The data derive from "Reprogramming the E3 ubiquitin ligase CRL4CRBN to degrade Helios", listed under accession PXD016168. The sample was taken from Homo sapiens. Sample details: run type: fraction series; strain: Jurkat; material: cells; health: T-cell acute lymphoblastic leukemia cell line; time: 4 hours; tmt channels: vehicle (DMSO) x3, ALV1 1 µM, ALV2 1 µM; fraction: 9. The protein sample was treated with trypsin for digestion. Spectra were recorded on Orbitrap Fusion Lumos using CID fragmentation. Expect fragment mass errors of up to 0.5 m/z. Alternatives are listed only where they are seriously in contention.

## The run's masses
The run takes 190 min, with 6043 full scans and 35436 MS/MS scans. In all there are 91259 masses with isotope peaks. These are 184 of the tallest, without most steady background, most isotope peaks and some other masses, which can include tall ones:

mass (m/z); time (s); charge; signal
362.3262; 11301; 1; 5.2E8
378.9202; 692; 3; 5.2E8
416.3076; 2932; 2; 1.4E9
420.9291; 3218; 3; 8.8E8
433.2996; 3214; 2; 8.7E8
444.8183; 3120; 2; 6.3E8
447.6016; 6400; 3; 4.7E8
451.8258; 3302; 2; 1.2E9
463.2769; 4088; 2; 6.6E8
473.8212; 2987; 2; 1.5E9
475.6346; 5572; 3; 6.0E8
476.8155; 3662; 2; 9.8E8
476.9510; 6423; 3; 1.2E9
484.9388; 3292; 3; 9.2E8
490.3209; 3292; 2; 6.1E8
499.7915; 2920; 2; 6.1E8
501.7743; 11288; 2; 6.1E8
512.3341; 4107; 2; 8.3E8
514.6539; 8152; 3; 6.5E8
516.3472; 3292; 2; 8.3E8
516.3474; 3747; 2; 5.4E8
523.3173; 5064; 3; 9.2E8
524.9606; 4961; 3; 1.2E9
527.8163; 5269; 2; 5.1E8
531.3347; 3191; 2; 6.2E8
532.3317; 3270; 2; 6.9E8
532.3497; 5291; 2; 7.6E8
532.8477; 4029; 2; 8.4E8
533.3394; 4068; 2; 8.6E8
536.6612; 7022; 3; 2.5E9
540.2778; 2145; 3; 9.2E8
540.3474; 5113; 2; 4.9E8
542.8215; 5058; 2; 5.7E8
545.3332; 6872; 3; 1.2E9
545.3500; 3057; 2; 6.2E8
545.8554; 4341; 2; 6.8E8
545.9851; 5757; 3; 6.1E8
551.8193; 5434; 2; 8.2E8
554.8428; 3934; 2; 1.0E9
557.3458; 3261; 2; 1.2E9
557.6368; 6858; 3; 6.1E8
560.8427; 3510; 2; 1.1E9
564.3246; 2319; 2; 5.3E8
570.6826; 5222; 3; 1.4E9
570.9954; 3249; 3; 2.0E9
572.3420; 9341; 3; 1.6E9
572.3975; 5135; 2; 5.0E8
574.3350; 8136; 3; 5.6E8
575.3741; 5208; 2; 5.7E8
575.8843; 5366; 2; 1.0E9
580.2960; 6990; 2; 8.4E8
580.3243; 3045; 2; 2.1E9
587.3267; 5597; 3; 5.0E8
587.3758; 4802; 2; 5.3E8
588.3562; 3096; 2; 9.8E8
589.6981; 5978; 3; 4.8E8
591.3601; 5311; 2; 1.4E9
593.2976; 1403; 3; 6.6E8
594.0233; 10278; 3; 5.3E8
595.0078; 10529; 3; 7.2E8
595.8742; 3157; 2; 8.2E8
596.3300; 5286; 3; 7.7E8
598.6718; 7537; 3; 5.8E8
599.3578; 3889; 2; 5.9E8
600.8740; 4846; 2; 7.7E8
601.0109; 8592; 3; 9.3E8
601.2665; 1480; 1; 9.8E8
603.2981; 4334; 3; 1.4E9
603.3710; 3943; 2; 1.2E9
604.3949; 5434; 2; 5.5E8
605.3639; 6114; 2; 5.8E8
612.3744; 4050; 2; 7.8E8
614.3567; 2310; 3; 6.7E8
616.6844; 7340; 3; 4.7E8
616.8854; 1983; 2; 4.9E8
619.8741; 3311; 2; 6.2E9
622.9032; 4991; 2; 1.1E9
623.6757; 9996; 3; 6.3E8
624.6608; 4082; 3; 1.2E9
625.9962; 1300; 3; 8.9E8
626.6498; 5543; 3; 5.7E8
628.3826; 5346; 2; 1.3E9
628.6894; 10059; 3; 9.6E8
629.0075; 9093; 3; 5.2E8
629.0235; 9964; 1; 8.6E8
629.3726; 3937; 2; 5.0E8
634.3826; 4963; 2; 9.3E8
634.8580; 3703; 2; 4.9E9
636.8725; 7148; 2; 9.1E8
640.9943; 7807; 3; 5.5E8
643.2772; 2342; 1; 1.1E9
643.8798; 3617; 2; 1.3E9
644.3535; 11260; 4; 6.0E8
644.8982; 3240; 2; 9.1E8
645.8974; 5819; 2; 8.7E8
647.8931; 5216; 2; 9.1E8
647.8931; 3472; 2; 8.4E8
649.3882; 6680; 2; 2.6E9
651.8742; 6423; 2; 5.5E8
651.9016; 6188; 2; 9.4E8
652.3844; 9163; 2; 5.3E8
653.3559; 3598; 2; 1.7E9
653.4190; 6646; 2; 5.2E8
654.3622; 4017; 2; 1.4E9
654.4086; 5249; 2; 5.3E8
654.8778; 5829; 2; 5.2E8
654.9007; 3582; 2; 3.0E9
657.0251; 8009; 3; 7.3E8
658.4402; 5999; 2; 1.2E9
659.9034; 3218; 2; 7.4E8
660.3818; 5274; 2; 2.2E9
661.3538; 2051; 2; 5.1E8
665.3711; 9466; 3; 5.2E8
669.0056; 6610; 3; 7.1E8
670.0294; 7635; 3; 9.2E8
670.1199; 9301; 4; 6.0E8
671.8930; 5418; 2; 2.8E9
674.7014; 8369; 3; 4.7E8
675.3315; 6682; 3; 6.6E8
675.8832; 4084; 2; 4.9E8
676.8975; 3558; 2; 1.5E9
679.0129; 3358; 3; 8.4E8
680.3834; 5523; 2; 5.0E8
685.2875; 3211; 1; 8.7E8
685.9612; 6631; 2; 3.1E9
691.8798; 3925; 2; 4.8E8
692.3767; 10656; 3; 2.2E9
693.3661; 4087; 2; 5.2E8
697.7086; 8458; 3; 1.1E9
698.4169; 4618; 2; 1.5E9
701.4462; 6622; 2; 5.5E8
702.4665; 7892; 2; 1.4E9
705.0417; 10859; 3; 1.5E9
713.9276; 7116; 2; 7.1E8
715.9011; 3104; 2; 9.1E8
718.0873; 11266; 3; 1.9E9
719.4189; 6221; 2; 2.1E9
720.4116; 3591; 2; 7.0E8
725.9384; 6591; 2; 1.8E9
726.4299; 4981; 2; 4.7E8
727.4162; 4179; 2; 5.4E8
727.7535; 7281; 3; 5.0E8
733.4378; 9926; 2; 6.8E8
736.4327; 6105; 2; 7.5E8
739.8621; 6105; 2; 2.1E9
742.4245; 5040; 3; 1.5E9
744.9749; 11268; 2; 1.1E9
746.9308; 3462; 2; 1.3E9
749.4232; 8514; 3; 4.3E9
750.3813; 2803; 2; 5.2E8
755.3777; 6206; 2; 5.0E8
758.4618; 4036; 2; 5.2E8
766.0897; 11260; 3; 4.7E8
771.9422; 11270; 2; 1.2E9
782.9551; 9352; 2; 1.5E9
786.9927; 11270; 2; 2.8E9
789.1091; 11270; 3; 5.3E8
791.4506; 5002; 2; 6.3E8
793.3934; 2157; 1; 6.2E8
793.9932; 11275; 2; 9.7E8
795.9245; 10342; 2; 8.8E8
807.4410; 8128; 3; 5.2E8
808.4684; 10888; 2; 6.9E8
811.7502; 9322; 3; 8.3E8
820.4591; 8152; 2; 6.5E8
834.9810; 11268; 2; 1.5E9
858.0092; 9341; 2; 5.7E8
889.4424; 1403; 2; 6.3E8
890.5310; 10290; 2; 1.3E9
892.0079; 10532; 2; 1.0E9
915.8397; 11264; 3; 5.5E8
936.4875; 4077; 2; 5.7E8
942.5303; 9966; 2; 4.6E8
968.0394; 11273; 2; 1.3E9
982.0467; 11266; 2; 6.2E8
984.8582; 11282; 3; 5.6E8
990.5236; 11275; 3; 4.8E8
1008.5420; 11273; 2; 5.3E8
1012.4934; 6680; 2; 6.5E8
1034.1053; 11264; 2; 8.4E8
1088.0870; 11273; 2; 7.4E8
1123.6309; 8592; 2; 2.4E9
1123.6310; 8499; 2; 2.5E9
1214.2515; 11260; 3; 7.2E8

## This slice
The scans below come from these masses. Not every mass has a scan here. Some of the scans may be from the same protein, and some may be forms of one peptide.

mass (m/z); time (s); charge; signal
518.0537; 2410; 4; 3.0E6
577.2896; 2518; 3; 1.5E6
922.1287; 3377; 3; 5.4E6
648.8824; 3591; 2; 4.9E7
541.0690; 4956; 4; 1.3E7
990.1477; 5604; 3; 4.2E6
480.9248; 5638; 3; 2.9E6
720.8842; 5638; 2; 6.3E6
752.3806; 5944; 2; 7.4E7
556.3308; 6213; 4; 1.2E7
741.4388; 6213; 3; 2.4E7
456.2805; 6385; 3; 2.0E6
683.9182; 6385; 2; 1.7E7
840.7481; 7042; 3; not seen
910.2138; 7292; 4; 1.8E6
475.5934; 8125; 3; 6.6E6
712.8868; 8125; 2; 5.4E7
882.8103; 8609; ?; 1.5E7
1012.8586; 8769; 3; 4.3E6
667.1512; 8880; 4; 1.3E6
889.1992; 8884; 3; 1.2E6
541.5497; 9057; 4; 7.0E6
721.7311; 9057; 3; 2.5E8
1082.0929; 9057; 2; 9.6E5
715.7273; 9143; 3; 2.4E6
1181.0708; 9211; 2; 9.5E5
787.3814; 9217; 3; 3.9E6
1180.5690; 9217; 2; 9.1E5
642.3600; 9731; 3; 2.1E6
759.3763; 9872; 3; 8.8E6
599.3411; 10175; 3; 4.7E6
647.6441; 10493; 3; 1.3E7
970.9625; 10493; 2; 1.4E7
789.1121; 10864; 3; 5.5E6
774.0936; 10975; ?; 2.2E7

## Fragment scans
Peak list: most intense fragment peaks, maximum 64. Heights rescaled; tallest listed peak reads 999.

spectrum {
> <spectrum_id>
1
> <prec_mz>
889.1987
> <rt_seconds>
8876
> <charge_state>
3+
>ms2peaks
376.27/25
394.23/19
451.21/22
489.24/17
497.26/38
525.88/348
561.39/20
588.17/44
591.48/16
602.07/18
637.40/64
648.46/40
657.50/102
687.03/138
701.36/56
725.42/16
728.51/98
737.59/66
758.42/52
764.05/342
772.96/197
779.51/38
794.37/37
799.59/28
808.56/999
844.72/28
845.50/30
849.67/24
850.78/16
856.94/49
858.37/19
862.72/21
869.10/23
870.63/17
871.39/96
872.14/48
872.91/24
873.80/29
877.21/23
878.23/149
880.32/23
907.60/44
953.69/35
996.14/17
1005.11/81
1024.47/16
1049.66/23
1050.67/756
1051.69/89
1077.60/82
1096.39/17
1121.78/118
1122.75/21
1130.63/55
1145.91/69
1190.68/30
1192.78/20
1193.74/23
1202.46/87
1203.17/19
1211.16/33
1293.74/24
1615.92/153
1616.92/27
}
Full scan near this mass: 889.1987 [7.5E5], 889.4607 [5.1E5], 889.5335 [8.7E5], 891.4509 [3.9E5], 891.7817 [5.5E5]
Matched peaks: 376.27 is y1; 657.50 is y4; 953.69 is y7; 1050.67 is y8; 525.88 is y8++; 1121.78 is y9; 561.39 is y9++; 1192.78 is y10; 1293.74 is y11; 845.50 is y15++; 725.42 is b5; 1202.46 is b10; 687.03 is b12++; 737.59 is b13++; 772.96 is b14++; 1615.92 is b15; 808.56 is b15++; 856.94 is b16++; 1005.11 is b19++; 1145.91 is b22++; 728.51 is b13-H2O++; 764.05 is b14-H2O++; 799.59 is b15-H2O++; 1051.69 is y8 isotope; 1122.75 is y9 isotope; 1616.92 is b15 isotope
Potential peptides:
- (tmt)-SLHSAGPPLLAVTAAPPAQPLAK(tmt) (0.98)

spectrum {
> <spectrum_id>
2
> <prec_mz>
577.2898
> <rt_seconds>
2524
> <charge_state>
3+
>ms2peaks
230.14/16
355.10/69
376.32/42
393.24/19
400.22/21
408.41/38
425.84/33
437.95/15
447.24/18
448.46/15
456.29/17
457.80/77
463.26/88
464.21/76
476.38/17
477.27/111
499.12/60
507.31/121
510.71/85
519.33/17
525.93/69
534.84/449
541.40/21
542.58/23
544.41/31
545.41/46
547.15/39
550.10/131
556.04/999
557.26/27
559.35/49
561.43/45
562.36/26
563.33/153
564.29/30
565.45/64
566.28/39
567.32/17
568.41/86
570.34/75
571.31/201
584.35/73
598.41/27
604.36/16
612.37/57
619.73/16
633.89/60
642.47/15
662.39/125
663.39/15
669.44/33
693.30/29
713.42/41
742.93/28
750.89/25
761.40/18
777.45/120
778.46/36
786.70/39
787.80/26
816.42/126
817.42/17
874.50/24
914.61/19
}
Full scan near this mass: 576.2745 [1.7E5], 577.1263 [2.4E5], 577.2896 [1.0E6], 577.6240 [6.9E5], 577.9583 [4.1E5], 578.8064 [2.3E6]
Matched peaks: 563.33 is y5; 662.39 is y6; 777.45 is y7; 457.80 is y8++; 612.37 is y11++; 507.31 is b2; 604.36 is b3; 816.42 is b5; 477.27 is b6++; 534.84 is b7++; 584.35 is b8++; 633.89 is b9++; 742.93 is b11++; 571.31 is precursor-H2O+++; 564.29 is y5 isotope; 663.39 is y6 isotope; 817.42 is b5 isotope
Potential peptides:
- (tmt)-YNPPDHDVVAM(ox)AR (0.99)

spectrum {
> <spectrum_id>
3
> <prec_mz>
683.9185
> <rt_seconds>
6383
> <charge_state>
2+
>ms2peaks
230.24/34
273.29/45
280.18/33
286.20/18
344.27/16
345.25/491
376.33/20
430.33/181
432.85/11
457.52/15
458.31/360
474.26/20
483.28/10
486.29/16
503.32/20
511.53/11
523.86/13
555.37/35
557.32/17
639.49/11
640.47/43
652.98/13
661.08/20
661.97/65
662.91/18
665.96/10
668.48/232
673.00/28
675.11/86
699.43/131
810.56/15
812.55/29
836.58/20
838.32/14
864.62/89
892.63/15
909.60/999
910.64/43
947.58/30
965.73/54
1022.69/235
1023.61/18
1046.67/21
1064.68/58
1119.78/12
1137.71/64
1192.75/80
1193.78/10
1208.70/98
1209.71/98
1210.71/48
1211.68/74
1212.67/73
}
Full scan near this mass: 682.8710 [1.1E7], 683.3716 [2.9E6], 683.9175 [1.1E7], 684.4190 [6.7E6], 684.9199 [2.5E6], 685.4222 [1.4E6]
Matched peaks: 503.32 is y4; 699.43 is y6; 812.55 is y7; 909.60 is y8; 1022.69 is y9; 345.25 is b1; 458.31 is b2; 555.37 is b3; 668.48 is b4; 864.62 is b6; 965.73 is b7; 1064.68 is b8; 1192.75 is b9; 947.58 is b7-H2O; 1046.67 is b8-H2O; 430.33 is a2; 640.47 is a4; 836.58 is a6; 675.11 is precursor-H2O++; 910.64 is y8 isotope; 1023.61 is y9 isotope; 1193.78 is b9 isotope
Potential peptides:
- (tmt)-DIPLPVTVQR (0.99)

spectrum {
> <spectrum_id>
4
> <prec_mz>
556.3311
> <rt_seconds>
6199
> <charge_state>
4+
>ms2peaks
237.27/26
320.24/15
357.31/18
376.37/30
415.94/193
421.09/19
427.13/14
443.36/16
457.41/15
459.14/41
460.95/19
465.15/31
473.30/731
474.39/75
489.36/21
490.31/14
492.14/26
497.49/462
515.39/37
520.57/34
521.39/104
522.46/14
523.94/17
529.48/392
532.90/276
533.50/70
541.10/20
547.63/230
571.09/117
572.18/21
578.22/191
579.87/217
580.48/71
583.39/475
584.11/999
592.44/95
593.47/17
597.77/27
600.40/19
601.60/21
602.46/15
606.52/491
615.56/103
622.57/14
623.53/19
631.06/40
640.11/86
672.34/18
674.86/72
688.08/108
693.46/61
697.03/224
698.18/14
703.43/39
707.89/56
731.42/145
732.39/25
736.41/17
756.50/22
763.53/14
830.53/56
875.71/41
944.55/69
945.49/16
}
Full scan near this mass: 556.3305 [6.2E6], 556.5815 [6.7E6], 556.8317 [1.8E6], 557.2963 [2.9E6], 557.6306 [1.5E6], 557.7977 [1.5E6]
Matched peaks: 376.37 is y1; 473.30 is y2; 237.27 is y2++; 497.49 is y4++; 532.90 is y5++; 583.39 is y6++; 640.11 is y7++; 515.39 is b3; 731.42 is b5; 944.55 is b7; 529.48 is b8++; 579.87 is b9++; 615.56 is b10++; 875.71 is b12++; 571.09 is b9-H2O++; 606.52 is b10-H2O++; 703.43 is a5; 415.94 is y3++ or b6++; 688.08 is b11-H2O++ or y8-H2O++; 697.03 is y8++ or b11++; 474.39 is y2 isotope; 732.39 is b5 isotope; 945.49 is b7 isotope
Potential peptides:
- (tmt)-DVASEVNLTAYK(tmt)PK(tmt) (0.99)

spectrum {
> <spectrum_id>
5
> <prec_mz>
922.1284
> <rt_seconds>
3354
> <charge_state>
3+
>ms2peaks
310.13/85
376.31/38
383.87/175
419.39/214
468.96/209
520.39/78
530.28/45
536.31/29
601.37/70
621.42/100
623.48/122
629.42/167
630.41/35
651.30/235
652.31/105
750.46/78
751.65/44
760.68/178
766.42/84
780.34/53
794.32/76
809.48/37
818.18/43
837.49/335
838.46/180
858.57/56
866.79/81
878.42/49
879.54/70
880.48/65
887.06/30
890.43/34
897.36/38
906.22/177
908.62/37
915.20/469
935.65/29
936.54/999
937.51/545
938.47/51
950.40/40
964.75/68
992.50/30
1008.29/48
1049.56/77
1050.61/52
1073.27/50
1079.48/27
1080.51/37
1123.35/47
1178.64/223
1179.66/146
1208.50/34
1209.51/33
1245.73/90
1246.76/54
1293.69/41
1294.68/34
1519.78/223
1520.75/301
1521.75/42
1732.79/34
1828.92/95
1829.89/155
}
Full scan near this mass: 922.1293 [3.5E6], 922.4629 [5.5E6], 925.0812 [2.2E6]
Matched peaks: 376.31 is y1; 520.39 is y3; 621.42 is y4; 750.46 is y5; 879.54 is y6; 992.50 is y7; 1049.56 is y8; 1178.64 is y9; 1293.69 is y10; 1519.78 is y12; 760.68 is y12++; 818.18 is y13++; 866.79 is y14++; 1828.92 is y15; 915.20 is y15++; 964.75 is y16++; 530.28 is b4; 629.42 is b5; 766.42 is b6; 383.87 is b6++; 837.49 is b7; 419.39 is b7++; 936.54 is b8; 468.96 is b8++; 1245.73 is b11; 623.48 is b11++; 858.57 is b15++; 887.06 is b16++; 1008.29 is b18++; 1123.35 is b20++; 906.22 is y15-H2O++; 601.37 is a5; 908.62 is a8; 630.41 is b5 isotope; 751.65 is y5 isotope; 838.46 is b7 isotope; 937.51 is b8 isotope; 1050.61 is y8 isotope; 1179.66 is y9 isotope; 1246.76 is b11 isotope; 1294.68 is y10 isotope
Potential peptides:
- (tmt)-EGGGVHAVPPDPEDEGLEETGSK(tmt) (0.99)

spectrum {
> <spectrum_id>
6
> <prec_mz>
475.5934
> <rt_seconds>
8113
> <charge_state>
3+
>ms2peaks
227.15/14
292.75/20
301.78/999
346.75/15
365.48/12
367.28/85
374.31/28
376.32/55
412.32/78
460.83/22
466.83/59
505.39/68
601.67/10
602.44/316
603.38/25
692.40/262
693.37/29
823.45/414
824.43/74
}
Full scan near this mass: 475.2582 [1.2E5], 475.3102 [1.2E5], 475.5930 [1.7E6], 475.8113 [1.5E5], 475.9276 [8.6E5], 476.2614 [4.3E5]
Matched peaks: 376.32 is y1; 505.39 is y2; 602.44 is y3; 301.78 is y3++; 367.28 is y4++; 692.40 is b3; 823.45 is b4; 412.32 is b4++; 460.83 is b5++; 603.38 is y3 isotope; 693.37 is b3 isotope; 824.43 is b4 isotope
Potential peptides:
- (tmt)-FWEMPEK(tmt) (0.99)

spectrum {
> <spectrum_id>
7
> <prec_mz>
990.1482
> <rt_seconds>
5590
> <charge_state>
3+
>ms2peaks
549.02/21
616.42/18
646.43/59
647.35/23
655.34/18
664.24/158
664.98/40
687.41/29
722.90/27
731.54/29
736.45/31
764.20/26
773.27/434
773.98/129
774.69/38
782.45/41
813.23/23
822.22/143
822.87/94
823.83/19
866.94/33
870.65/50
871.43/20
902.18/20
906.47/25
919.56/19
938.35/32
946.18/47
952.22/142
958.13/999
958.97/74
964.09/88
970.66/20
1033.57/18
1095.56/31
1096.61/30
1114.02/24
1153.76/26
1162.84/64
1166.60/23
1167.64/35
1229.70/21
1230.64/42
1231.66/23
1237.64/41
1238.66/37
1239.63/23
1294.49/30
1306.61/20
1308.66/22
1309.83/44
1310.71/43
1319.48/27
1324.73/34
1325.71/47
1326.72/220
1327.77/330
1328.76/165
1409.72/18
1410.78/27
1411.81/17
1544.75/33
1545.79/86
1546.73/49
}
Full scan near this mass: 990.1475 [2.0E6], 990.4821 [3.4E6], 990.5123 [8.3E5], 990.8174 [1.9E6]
Matched peaks: 646.43 is y6; 1229.70 is y12; 1326.72 is y13; 664.24 is y13++; 822.87 is y15++; 902.18 is y17++; 736.45 is b6; 1095.56 is b9; 1166.60 is b10; 1237.64 is b11; 1324.73 is b12; 731.54 is b13++; 822.22 is b14++; 1409.72 is y14-H3PO4; 773.98 is y15-H3PO4++; 1544.75 is b14-H3PO4; 773.27 is b14-H3PO4++; 647.35 is y6 isotope; 1238.66 is b11 isotope
Potential peptides:
- (tmt)-GSTSSSPYVAASHT(ph)PPINGSDSILGTR (0.85)
- another sequence or form (0.15)

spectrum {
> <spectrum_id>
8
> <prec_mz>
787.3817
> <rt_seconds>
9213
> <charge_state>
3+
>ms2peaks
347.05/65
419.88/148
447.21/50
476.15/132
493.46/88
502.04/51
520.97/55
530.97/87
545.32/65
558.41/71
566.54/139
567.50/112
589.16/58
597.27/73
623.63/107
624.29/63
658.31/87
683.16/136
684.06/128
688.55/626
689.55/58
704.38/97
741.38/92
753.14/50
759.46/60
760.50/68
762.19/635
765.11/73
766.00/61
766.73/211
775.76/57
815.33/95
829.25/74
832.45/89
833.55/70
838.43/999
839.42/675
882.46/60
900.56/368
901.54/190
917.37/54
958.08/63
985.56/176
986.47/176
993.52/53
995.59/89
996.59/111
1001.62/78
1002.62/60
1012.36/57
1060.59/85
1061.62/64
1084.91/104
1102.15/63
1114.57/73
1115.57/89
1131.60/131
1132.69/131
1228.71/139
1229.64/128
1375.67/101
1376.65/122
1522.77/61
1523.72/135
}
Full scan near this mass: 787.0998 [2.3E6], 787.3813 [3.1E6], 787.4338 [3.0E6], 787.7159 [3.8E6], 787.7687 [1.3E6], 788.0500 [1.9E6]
Matched peaks: 597.27 is y5; 741.38 is y7; 838.43 is y8; 419.88 is y8++; 985.56 is y9; 493.46 is y9++; 1114.57 is y10; 545.32 is b3; 658.31 is b4; 900.56 is b6; 1060.59 is b7; 530.97 is b7++; 1131.60 is b8; 566.54 is b8++; 1375.67 is b10; 688.55 is b10++; 1522.77 is b11; 762.19 is b11++; 1228.71 is b9-H2O; 759.46 is a5; 839.42 is y8 isotope; 901.54 is b6 isotope; 1061.62 is b7 isotope
Potential peptides:
- (tmt)-ISDLEIC(cam)ADEFPGSSATYR (0.99)

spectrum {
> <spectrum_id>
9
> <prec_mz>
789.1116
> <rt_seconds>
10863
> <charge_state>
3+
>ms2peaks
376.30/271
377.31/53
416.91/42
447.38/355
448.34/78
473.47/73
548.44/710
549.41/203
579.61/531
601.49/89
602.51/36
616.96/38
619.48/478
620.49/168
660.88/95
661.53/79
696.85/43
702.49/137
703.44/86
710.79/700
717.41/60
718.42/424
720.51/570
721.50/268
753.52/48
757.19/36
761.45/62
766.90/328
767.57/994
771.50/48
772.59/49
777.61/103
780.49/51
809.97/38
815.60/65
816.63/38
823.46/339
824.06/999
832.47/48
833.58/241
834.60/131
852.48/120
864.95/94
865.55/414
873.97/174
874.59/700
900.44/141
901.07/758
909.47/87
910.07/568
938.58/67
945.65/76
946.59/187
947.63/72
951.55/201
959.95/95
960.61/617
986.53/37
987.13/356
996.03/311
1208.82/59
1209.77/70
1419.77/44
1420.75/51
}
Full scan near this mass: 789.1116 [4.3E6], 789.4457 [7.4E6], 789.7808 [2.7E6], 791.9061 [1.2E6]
Matched peaks: 376.30 is y1; 447.38 is y2; 548.44 is y3; 619.48 is y4; 720.51 is y5; 833.58 is y6; 946.59 is y7; 1208.82 is y9; 1420.75 is y11; 767.57 is y12++; 832.47 is b5; 416.91 is b5++; 945.65 is b6; 579.61 is b8++; 660.88 is b9++; 1419.77 is b10; 766.90 is b11++; 823.46 is b12++; 873.97 is b13++; 909.47 is b14++; 959.95 is b15++; 996.03 is b16++; 601.49 is y4-H2O; 815.60 is y6-H2O; 864.95 is b13-H2O++; 900.44 is b14-H2O++; 986.53 is b16-H2O++; 710.79 is b10++ or y11++; 377.31 is y1 isotope; 448.34 is y2 isotope; 549.41 is y3 isotope; 620.49 is y4 isotope; 721.50 is y5 isotope; 834.60 is y6 isotope; 947.63 is y7 isotope
Potential peptides:
- (tmt)-RDAMELPDYVLLTATAK(tmt) (0.99)

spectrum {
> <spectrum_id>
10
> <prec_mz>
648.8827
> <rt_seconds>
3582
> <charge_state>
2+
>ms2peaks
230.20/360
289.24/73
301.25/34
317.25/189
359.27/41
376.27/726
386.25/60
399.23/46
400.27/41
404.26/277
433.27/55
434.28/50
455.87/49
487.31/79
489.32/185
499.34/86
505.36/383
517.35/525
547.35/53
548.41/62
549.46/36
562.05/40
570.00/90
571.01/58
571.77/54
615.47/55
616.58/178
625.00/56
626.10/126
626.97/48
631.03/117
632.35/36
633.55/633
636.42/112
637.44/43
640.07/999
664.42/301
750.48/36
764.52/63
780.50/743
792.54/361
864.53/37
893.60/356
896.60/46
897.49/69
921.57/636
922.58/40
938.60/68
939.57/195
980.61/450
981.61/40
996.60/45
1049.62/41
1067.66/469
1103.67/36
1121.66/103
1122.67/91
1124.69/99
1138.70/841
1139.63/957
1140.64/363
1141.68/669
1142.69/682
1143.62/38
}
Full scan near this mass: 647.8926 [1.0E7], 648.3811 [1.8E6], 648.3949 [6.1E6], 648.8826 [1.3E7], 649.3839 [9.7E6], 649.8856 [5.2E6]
Matched peaks: 505.36 is y2; 633.55 is y3; 780.50 is y4; 893.60 is y5; 980.61 is y6; 317.25 is b1; 404.26 is b2; 517.35 is b3; 664.42 is b4; 792.54 is b5; 921.57 is b6; 359.27 is y1-NH3; 487.31 is y2-H2O; 615.47 is y3-H2O; 386.25 is b2-H2O; 499.34 is b3-H2O; 289.24 is a1; 489.32 is a3; 636.42 is a4; 764.52 is a5; 376.27 is y1 or a2; 640.07 is precursor-H2O++; 922.58 is b6 isotope; 981.61 is y6 isotope
Potential peptides:
- (tmt)-SSLFQEK(tmt) (0.99)

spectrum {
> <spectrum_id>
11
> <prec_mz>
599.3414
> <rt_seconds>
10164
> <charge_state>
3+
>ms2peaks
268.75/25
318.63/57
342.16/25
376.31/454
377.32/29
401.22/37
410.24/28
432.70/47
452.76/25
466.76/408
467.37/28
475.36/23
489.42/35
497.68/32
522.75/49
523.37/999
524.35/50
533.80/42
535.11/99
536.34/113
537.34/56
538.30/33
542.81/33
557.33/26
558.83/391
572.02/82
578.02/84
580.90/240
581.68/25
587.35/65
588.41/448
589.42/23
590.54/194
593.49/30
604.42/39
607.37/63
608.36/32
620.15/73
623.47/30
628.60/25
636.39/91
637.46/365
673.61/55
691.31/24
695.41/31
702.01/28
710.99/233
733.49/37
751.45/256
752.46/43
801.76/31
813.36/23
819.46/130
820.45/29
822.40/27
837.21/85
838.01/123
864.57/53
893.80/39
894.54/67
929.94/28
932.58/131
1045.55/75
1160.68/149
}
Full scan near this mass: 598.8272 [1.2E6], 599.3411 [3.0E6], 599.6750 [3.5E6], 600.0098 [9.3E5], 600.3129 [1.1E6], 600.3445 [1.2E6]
Matched peaks: 376.31 is y1; 523.37 is y2; 636.39 is y3; 751.45 is y4; 864.57 is y5; 432.70 is y5++; 489.42 is y6++; 604.42 is b3; 691.31 is b4; 819.46 is b5; 410.24 is b5++; 932.58 is b6; 466.76 is b6++; 1045.55 is b7; 1160.68 is b8; 580.90 is b8++; 637.46 is b9++; 710.99 is b10++; 572.02 is b8-H2O++; 377.32 is y1 isotope; 524.35 is y2 isotope; 752.46 is y4 isotope; 820.45 is b5 isotope
Potential peptides:
- (tmt)-TC(cam)LSQLLDIM(ox)K(tmt) (0.99)

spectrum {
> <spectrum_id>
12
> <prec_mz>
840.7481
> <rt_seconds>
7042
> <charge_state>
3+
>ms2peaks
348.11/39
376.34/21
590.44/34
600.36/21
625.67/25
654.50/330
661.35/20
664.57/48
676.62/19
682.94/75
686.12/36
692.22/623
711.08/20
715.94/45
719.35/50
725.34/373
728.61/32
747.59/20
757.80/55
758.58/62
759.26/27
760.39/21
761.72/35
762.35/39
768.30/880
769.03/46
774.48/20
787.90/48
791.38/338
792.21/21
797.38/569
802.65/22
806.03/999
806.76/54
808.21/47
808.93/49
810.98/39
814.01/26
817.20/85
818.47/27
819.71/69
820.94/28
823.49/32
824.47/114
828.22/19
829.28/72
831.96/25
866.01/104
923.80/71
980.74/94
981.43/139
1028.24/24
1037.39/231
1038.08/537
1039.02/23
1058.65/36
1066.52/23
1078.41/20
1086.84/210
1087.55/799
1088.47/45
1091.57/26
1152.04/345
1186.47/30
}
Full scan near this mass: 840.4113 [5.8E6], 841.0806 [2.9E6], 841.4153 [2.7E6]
Matched peaks: 348.11 is y3; 980.74 is b12++; 1037.39 is b13++; 1086.84 is b14++
Potential peptides:
- (tmt)-SK(tmt)HEEEEWTDDDLVESL at M+1 (0.40)
- another sequence or form (0.60)

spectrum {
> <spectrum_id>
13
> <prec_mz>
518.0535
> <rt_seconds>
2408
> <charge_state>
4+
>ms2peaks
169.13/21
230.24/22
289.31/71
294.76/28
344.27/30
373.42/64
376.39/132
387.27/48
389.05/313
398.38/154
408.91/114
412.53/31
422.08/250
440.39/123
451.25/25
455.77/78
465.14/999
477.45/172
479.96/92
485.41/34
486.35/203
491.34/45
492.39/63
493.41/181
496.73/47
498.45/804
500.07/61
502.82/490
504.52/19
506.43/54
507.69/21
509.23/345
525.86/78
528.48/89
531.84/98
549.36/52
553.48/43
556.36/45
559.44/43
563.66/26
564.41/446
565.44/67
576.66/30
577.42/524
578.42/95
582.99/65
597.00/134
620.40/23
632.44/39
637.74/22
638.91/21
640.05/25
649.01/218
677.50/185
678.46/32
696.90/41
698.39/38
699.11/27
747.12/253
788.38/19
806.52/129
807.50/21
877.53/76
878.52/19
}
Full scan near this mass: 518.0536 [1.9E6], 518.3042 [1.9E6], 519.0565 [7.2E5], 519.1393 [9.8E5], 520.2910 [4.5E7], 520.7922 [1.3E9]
Matched peaks: 376.39 is y1; 477.45 is y2; 564.41 is y3; 677.50 is y4; 806.52 is y5; 877.53 is y6; 556.36 is y8++; 649.01 is y10++; 747.12 is y12++; 498.45 is y12+++; 440.39 is b2; 577.42 is b3; 387.27 is b5++; 479.96 is b7++; 528.48 is b8++; 597.00 is b9++; 398.38 is b9+++; 632.44 is b10++; 422.08 is b10+++; 696.90 is b11++; 465.14 is b11+++; 502.82 is b12+++; 531.84 is b13+++; 559.44 is b3-H2O; 549.36 is a3; 565.44 is y3 isotope; 578.42 is b3 isotope; 678.46 is y4 isotope; 807.50 is y5 isotope; 878.52 is y6 isotope
Potential peptides:
- (tmt)-PLHPVANPHAEISTK(tmt) (0.99)

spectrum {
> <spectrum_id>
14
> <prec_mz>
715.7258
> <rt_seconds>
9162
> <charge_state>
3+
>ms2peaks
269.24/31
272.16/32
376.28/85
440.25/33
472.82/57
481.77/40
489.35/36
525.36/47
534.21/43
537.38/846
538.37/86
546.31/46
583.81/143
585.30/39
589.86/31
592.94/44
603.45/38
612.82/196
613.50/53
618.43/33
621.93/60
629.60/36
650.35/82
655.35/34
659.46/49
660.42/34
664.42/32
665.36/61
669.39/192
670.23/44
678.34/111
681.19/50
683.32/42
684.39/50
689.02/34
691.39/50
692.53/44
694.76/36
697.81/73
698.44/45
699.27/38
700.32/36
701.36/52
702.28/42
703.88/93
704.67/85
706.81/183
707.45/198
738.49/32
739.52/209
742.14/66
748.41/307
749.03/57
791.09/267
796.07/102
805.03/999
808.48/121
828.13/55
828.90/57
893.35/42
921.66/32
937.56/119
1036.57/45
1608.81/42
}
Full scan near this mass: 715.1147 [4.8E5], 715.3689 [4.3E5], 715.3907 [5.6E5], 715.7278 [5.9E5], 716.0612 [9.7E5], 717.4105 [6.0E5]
Matched peaks: 272.16 is y2; 440.25 is y4; 537.38 is y5; 269.24 is y5++; 650.35 is y6; 707.45 is y7; 808.48 is y8; 921.66 is y9; 1036.57 is y10; 691.39 is b4; 481.77 is b7++; 612.82 is b9++; 669.39 is b10++; 748.41 is b12++; 1608.81 is b13; 805.03 is b13++; 937.56 is b16++; 739.52 is b12-H2O++; 796.07 is b13-H2O++; 583.81 is y11-NH3++ or y11-H2O++; 538.37 is y5 isotope
Potential peptides:
- (tmt)-D(-h2o)NHLLGTFDLTGIPPAPR (0.75)
- (tmt)-DNHLLGT(-h2o)FDLTGIPPAPR (0.10)
- another sequence or form (0.15)
The fragments leave the site open.

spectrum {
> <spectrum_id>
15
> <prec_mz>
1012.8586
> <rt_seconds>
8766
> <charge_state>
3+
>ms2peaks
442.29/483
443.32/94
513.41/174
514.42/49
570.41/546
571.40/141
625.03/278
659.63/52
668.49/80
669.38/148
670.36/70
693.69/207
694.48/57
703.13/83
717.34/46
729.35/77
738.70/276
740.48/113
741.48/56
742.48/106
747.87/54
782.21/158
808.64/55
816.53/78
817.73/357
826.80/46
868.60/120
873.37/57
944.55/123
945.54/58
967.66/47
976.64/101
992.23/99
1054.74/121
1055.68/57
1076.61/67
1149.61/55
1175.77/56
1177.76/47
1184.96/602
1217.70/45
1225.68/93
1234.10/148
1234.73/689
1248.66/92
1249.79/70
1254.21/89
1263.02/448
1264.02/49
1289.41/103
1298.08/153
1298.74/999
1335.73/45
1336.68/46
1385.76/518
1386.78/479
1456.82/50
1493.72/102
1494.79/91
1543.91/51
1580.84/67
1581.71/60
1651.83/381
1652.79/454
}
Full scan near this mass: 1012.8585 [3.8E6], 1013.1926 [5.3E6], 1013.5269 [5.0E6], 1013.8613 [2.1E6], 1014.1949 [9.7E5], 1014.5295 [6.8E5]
Matched peaks: 442.29 is y4; 513.41 is y5; 570.41 is y6; 669.38 is y7; 740.48 is y8; 868.60 is y9; 967.66 is y10; 1054.74 is y11; 1217.70 is y12; 1385.76 is y14; 693.69 is y14++; 1456.82 is y15; 1543.91 is y16; 742.48 is b6; 976.64 is b8; 1177.76 is b10; 1248.66 is b11; 625.03 is b11++; 1335.73 is b12; 668.49 is b12++; 1493.72 is b14; 1580.84 is b15; 1651.83 is b16; 992.23 is b19++; 1184.96 is b23++; 1234.10 is b24++; 1263.02 is b25++; 1298.08 is b26++; 782.21 is b15-H2O++; 817.73 is b16-H2O++; 1175.77 is b23-H2O++; 1289.41 is b26-H2O++; 514.42 is y5 isotope; 571.40 is y6 isotope; 670.36 is y7 isotope; 741.48 is y8 isotope; 1055.68 is y11 isotope; 1249.79 is b11 isotope; 1336.68 is b12 isotope; 1386.78 is y14 isotope; 1494.79 is b14 isotope; 1581.71 is b15 isotope; 1652.79 is b16 isotope
Potential peptides:
- (tmt)-ALGEAASFSNASSASAPAYSVQAVGAPGLR (0.99)

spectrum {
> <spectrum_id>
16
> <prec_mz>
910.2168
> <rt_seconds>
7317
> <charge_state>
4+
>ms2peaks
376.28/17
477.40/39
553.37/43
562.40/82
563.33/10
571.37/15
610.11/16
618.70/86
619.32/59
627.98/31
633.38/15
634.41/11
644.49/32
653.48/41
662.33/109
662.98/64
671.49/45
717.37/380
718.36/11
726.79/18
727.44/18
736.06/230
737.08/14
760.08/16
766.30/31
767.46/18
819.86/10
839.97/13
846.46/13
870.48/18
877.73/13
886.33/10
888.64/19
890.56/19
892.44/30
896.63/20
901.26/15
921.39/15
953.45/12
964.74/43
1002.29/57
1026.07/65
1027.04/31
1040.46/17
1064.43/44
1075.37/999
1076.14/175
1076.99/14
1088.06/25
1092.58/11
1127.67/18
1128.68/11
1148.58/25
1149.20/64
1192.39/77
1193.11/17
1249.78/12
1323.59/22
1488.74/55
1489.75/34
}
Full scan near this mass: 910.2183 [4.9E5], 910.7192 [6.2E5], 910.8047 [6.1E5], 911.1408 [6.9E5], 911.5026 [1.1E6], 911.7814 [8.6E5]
Matched peaks: 1075.37 is y22++; 717.37 is y22+++; 1148.58 is y23++; 766.30 is y23+++; 1192.39 is y24++; 553.37 is b2; 1488.74 is b12; 1323.59 is b11-H2O; 662.33 is b11-H2O++; 736.06 is b12-H2O++ or b20+++; 1489.75 is b12 isotope
Potential peptides:
- (tmt)-YC(cam)SGAQGSTLSFPPGVPAPTAVSQRPSPSGPPPR at M+1 (0.90)

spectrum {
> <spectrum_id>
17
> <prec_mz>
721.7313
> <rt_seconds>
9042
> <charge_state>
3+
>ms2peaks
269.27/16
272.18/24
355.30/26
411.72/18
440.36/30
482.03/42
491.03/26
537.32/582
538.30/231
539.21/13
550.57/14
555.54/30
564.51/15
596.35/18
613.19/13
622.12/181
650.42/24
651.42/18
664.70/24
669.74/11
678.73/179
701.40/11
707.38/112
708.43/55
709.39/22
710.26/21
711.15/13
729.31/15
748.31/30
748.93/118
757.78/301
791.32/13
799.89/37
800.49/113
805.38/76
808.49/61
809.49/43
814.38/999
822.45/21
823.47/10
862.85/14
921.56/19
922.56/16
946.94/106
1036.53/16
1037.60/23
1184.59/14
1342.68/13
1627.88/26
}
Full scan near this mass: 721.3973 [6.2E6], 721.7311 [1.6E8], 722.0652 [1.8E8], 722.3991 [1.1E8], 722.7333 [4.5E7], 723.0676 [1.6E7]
Matched peaks: 272.18 is y2; 537.32 is y5; 650.42 is y6; 707.38 is y7; 808.49 is y8; 921.56 is y9; 596.35 is b3; 355.30 is b4++; 822.45 is b5; 491.03 is b7++; 622.12 is b9++; 678.73 is b10++; 757.78 is b12++; 814.38 is b13++; 946.94 is b16++; 748.31 is b12-H2O++; 538.30 is y5 isotope; 708.43 is y7 isotope; 823.47 is b5 isotope
Potential peptides:
- (tmt)-DNHLLGTFDLTGIPPAPR (0.99)

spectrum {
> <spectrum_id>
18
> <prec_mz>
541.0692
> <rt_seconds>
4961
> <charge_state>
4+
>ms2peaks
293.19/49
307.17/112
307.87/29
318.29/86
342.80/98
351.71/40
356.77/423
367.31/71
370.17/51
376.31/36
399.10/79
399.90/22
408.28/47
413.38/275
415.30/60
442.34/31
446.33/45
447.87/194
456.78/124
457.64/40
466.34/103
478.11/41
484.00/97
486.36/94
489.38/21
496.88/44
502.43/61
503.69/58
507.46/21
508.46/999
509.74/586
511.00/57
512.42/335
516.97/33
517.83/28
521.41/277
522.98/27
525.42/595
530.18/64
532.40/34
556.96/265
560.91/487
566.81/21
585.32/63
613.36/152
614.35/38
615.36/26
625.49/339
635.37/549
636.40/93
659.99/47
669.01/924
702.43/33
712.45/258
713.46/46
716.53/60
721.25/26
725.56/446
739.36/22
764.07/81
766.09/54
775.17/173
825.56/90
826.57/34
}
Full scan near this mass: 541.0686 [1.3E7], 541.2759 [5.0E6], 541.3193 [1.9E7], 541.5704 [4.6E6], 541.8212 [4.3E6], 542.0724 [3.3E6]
Matched peaks: 635.37 is y5; 318.29 is y5++; 525.42 is y7++; 560.91 is y8++; 625.49 is y9++; 669.01 is y10++; 725.56 is y11++; 484.00 is y11+++; 775.17 is y12++; 367.31 is b1; 466.34 is b2; 613.36 is b3; 307.17 is b3++; 712.45 is b4; 356.77 is b4++; 825.56 is b5; 413.38 is b5++; 456.78 is b6++; 521.41 is b7++; 556.96 is b8++; 764.07 is b10++; 509.74 is b10+++; 512.42 is b7-H2O++; 614.35 is b3 isotope; 636.40 is y5 isotope; 713.46 is b4 isotope; 826.57 is b5 isotope
Potential peptides:
- (tmt)-HVFVLSEAGK(tmt)PIYSR (0.99)

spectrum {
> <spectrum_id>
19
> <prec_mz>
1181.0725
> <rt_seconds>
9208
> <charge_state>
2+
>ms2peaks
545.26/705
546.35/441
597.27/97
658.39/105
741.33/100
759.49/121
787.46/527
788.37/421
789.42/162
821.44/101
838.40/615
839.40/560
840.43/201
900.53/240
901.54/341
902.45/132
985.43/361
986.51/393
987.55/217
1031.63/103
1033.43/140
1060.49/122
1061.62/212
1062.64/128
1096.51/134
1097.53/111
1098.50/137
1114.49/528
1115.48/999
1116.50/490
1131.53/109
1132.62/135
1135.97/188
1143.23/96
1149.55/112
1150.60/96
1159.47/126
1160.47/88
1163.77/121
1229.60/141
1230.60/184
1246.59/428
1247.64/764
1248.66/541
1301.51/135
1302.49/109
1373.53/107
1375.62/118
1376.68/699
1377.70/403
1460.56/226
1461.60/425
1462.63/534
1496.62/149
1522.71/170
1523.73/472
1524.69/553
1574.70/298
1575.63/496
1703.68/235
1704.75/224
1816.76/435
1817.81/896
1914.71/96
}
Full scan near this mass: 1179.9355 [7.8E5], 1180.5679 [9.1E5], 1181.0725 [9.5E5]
Matched peaks: 597.27 is y5; 741.33 is y7; 838.40 is y8; 985.43 is y9; 1114.49 is y10; 1229.60 is y11; 1460.56 is y13; 545.26 is b3; 658.39 is b4; 787.46 is b5; 900.53 is b6; 1060.49 is b7; 1131.53 is b8; 1246.59 is b9; 1375.62 is b10; 1522.71 is b11; 821.44 is y8-NH3; 1096.51 is y10-H2O; 759.49 is a5; 1097.53 is y10-H2O isotope
Potential peptides:
- (tmt)-ISDLEIC(cam)ADEFPGSSATYR at M+1 (0.99)

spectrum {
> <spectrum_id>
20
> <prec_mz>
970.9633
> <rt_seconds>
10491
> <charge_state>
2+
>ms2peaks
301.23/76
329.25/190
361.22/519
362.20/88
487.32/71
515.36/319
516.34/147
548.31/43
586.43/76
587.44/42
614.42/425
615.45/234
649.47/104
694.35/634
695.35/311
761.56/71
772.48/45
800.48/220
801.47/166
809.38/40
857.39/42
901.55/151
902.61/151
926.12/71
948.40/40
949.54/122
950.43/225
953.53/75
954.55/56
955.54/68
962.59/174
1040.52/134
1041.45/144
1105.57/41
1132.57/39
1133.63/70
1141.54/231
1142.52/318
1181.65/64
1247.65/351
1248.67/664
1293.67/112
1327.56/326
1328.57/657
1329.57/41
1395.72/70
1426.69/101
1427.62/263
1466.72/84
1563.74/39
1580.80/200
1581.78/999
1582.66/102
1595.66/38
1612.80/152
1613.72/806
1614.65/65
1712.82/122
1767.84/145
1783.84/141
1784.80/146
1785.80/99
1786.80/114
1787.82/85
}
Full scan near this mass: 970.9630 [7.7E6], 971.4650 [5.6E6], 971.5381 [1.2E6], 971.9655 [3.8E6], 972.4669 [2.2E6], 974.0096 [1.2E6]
Matched peaks: 361.22 is y3; 694.35 is y6; 809.38 is y7; 1040.52 is y9; 1141.54 is y10; 1327.56 is y11; 1426.69 is y12; 1612.80 is y13; 329.25 is b1; 515.36 is b2; 614.42 is b3; 800.48 is b4; 901.55 is b5; 1132.57 is b7; 1247.65 is b8; 1580.80 is b11; 1595.66 is y13-NH3; 955.54 is b6-NH3; 1563.74 is b11-NH3; 301.23 is a1; 487.32 is a2; 586.43 is a3; 772.48 is a4; 362.20 is y3 isotope; 516.34 is b2 isotope; 695.35 is y6 isotope
Potential peptides:
- (tmt)-VWVWTAC(cam)DFADGER (0.99)

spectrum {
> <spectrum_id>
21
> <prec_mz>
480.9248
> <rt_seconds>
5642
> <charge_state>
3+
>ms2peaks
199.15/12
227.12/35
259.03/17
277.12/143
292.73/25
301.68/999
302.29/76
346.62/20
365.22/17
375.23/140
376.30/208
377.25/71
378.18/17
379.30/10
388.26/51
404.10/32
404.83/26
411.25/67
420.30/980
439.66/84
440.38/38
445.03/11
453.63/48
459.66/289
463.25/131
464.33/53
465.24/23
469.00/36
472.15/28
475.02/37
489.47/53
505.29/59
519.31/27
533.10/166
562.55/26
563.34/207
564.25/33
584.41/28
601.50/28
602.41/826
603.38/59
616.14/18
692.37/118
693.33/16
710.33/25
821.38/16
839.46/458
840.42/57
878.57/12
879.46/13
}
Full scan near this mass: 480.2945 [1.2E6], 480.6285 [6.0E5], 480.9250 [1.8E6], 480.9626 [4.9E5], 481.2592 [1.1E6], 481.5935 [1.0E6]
Relative to scan 6, this peptide measures about 15.99 Da heavier. Recurring here: that scan's b3, y1, y2, y3 and y3++. Shifted by that mass, divided by the ion's charge: that scan's b4 to 839.46, b4++ to 420.30, y4++ to 375.23.
Matched peaks: 376.30 is y1; 505.29 is y2; 602.41 is y3; 301.68 is y3++; 375.23 is y4++; 439.66 is y5++; 563.34 is b2; 692.37 is b3; 839.46 is b4; 420.30 is b4++; 584.41 is y3-H2O; 411.25 is b4-H2O++; 459.66 is b5-H2O++; 533.10 is y6++ or b6++; 564.25 is b2 isotope; 603.38 is y3 isotope; 693.33 is b3 isotope; 840.42 is b4 isotope
Potential peptides:
- (tmt)-FWEM(ox)PEK(tmt) (0.99)

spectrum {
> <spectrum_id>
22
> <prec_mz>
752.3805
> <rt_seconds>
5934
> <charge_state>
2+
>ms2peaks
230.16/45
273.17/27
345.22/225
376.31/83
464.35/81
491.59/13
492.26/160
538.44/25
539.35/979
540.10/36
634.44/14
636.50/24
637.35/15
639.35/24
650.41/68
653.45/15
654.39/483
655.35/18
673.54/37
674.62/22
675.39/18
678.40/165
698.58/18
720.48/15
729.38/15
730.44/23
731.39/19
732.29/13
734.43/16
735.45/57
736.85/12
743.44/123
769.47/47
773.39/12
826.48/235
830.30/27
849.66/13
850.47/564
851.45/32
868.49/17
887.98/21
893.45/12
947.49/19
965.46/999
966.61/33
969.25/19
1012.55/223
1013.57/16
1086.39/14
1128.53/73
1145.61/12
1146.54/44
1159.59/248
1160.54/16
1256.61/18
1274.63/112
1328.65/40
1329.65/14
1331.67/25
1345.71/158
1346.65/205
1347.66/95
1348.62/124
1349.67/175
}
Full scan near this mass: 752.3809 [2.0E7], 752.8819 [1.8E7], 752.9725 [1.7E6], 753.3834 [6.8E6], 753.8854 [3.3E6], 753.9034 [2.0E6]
Matched peaks: 376.31 is y1; 539.35 is y2; 654.39 is y3; 769.47 is y4; 826.48 is y5; 1012.55 is y6; 1159.59 is y7; 345.22 is b1; 492.26 is b2; 678.40 is b3; 735.45 is b4; 850.47 is b5; 965.46 is b6; 1128.53 is b7; 636.50 is y3-H2O; 947.49 is b6-H2O; 464.35 is a2; 650.41 is a3; 743.44 is precursor-H2O++; 655.35 is y3 isotope; 851.45 is b5 isotope; 966.61 is b6 isotope; 1013.57 is y6 isotope; 1160.54 is y7 isotope
Potential peptides:
- (tmt)-DFWGDDYK(tmt) (0.99)

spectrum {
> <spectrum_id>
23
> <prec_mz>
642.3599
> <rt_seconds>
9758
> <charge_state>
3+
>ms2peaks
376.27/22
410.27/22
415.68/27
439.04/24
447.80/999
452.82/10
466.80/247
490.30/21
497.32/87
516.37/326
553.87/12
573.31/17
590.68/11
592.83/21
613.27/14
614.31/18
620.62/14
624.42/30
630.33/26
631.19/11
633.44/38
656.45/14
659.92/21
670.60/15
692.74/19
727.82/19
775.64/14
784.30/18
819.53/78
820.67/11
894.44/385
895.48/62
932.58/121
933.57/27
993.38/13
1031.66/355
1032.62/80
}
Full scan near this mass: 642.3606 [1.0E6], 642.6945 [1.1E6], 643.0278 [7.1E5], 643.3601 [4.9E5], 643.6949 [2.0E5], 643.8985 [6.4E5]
Matched peaks: 376.27 is y1; 490.30 is y2; 894.44 is y5; 447.80 is y5++; 497.32 is y6++; 819.53 is b5; 410.27 is b5++; 932.58 is b6; 466.80 is b6++; 1031.66 is b7; 516.37 is b7++; 820.67 is b5 isotope; 895.48 is y5 isotope; 933.57 is b6 isotope; 1032.62 is b7 isotope
Potential peptides:
- (tmt)-LALEYIVPC(cam)M(ox)NK(tmt) (0.99)

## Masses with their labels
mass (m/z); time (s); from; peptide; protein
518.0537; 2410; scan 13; (tmt)-PLHPVANPHAEISTK(tmt); LYAR
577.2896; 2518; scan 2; (tmt)-YNPPDHDVVAM(ox)AR; BRD2
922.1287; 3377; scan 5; (tmt)-EGGGVHAVPPDPEDEGLEETGSK(tmt); MON1B
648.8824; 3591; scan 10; (tmt)-SSLFQEK(tmt); EGLN1
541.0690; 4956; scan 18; (tmt)-HVFVLSEAGK(tmt)PIYSR; MON1B
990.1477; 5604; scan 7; (tmt)-GSTSSSPYVAASHT(ph)PPINGSDSILGTR; TCF12
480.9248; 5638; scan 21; (tmt)-FWEM(ox)PEK(tmt); ESF1
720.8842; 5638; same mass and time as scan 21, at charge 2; (tmt)-FWEM(ox)PEK(tmt); ESF1
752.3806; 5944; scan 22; (tmt)-DFWGDDYK(tmt); LYAR
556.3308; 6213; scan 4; (tmt)-DVASEVNLTAYK(tmt)PK(tmt); ESF1
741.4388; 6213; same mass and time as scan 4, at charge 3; (tmt)-DVASEVNLTAYK(tmt)PK(tmt); ESF1
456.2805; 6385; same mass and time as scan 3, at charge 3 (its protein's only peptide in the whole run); (tmt)-DIPLPVTVQR; SLA2 (rests on one peptide)
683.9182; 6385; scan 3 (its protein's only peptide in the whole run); (tmt)-DIPLPVTVQR; SLA2 (rests on one peptide)
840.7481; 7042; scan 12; (tmt)-SK(tmt)HEEEEWTDDDLVESL at M+1 (only a guess); CCNH, if the peptide is right
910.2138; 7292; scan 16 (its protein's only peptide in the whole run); (tmt)-YC(cam)SGAQGSTLSFPPGVPAPTAVSQRPSPSGPPPR at M+1; INO80B (rests on one peptide)
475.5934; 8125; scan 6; (tmt)-FWEMPEK(tmt); ESF1
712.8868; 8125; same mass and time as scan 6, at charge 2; (tmt)-FWEMPEK(tmt); ESF1
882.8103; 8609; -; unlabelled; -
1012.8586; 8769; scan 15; (tmt)-ALGEAASFSNASSASAPAYSVQAVGAPGLR; MON1B
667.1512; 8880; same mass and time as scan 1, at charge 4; (tmt)-SLHSAGPPLLAVTAAPPAQPLAK(tmt); BRD2
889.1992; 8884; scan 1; (tmt)-SLHSAGPPLLAVTAAPPAQPLAK(tmt); BRD2
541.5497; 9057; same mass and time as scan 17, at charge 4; (tmt)-DNHLLGTFDLTGIPPAPR; HSPA5
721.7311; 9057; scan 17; (tmt)-DNHLLGTFDLTGIPPAPR; HSPA5
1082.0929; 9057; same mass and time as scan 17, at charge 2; (tmt)-DNHLLGTFDLTGIPPAPR; HSPA5
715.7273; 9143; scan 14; (tmt)-D(-h2o)NHLLGTFDLTGIPPAPR (site uncertain); HSPA5
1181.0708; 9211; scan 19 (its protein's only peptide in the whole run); (tmt)-ISDLEIC(cam)ADEFPGSSATYR at M+1; METTL2A (or a close relative) (rests on one peptide)
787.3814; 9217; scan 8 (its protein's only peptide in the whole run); (tmt)-ISDLEIC(cam)ADEFPGSSATYR; METTL2A (or a close relative) (rests on one peptide)
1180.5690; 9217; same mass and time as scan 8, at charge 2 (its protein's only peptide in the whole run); (tmt)-ISDLEIC(cam)ADEFPGSSATYR; METTL2A (or a close relative) (rests on one peptide)
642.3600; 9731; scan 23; (tmt)-LALEYIVPC(cam)M(ox)NK(tmt); EGLN1
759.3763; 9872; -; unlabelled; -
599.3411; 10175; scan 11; (tmt)-TC(cam)LSQLLDIM(ox)K(tmt); CCNH
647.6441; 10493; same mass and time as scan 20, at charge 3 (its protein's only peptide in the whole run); (tmt)-VWVWTAC(cam)DFADGER; RGPD3 (or a close relative) (rests on one peptide)
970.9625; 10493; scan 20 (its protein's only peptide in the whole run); (tmt)-VWVWTAC(cam)DFADGER; RGPD3 (or a close relative) (rests on one peptide)
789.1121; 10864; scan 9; (tmt)-RDAMELPDYVLLTATAK(tmt); PPFIBP1
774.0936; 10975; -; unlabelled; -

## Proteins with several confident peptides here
- Scans 1 and 2: 2 peptides of Bromodomain-containing protein 2 (BRD2, P25440). These scans cover residues 253-275 and 428-440 of its 801 residues.
- Scans 4, 6 and 21: 2 peptides of ESF1 homolog (ESF1, Q9H501). These scans cover residues 22-28 and 482-495 of its 851 residues.
- Scans 5, 15 and 18: 3 peptides of Vacuolar fusion protein MON1 homolog B (MON1B, Q7L1V2). These scans cover residues 30-52, 111-125 and 382-411 of its 547 residues.
- Scans 10 and 23: 2 peptides of Egl nine homolog 1 (EGLN1, Q9GZT9). These scans cover residues 153-159 and 193-204 of its 426 residues.
- Scans 13 and 22: 2 peptides of Cell growth-regulating nucleolar protein (LYAR, Q9NX58). These scans cover residues 39-46 and 154-168 of its 379 residues.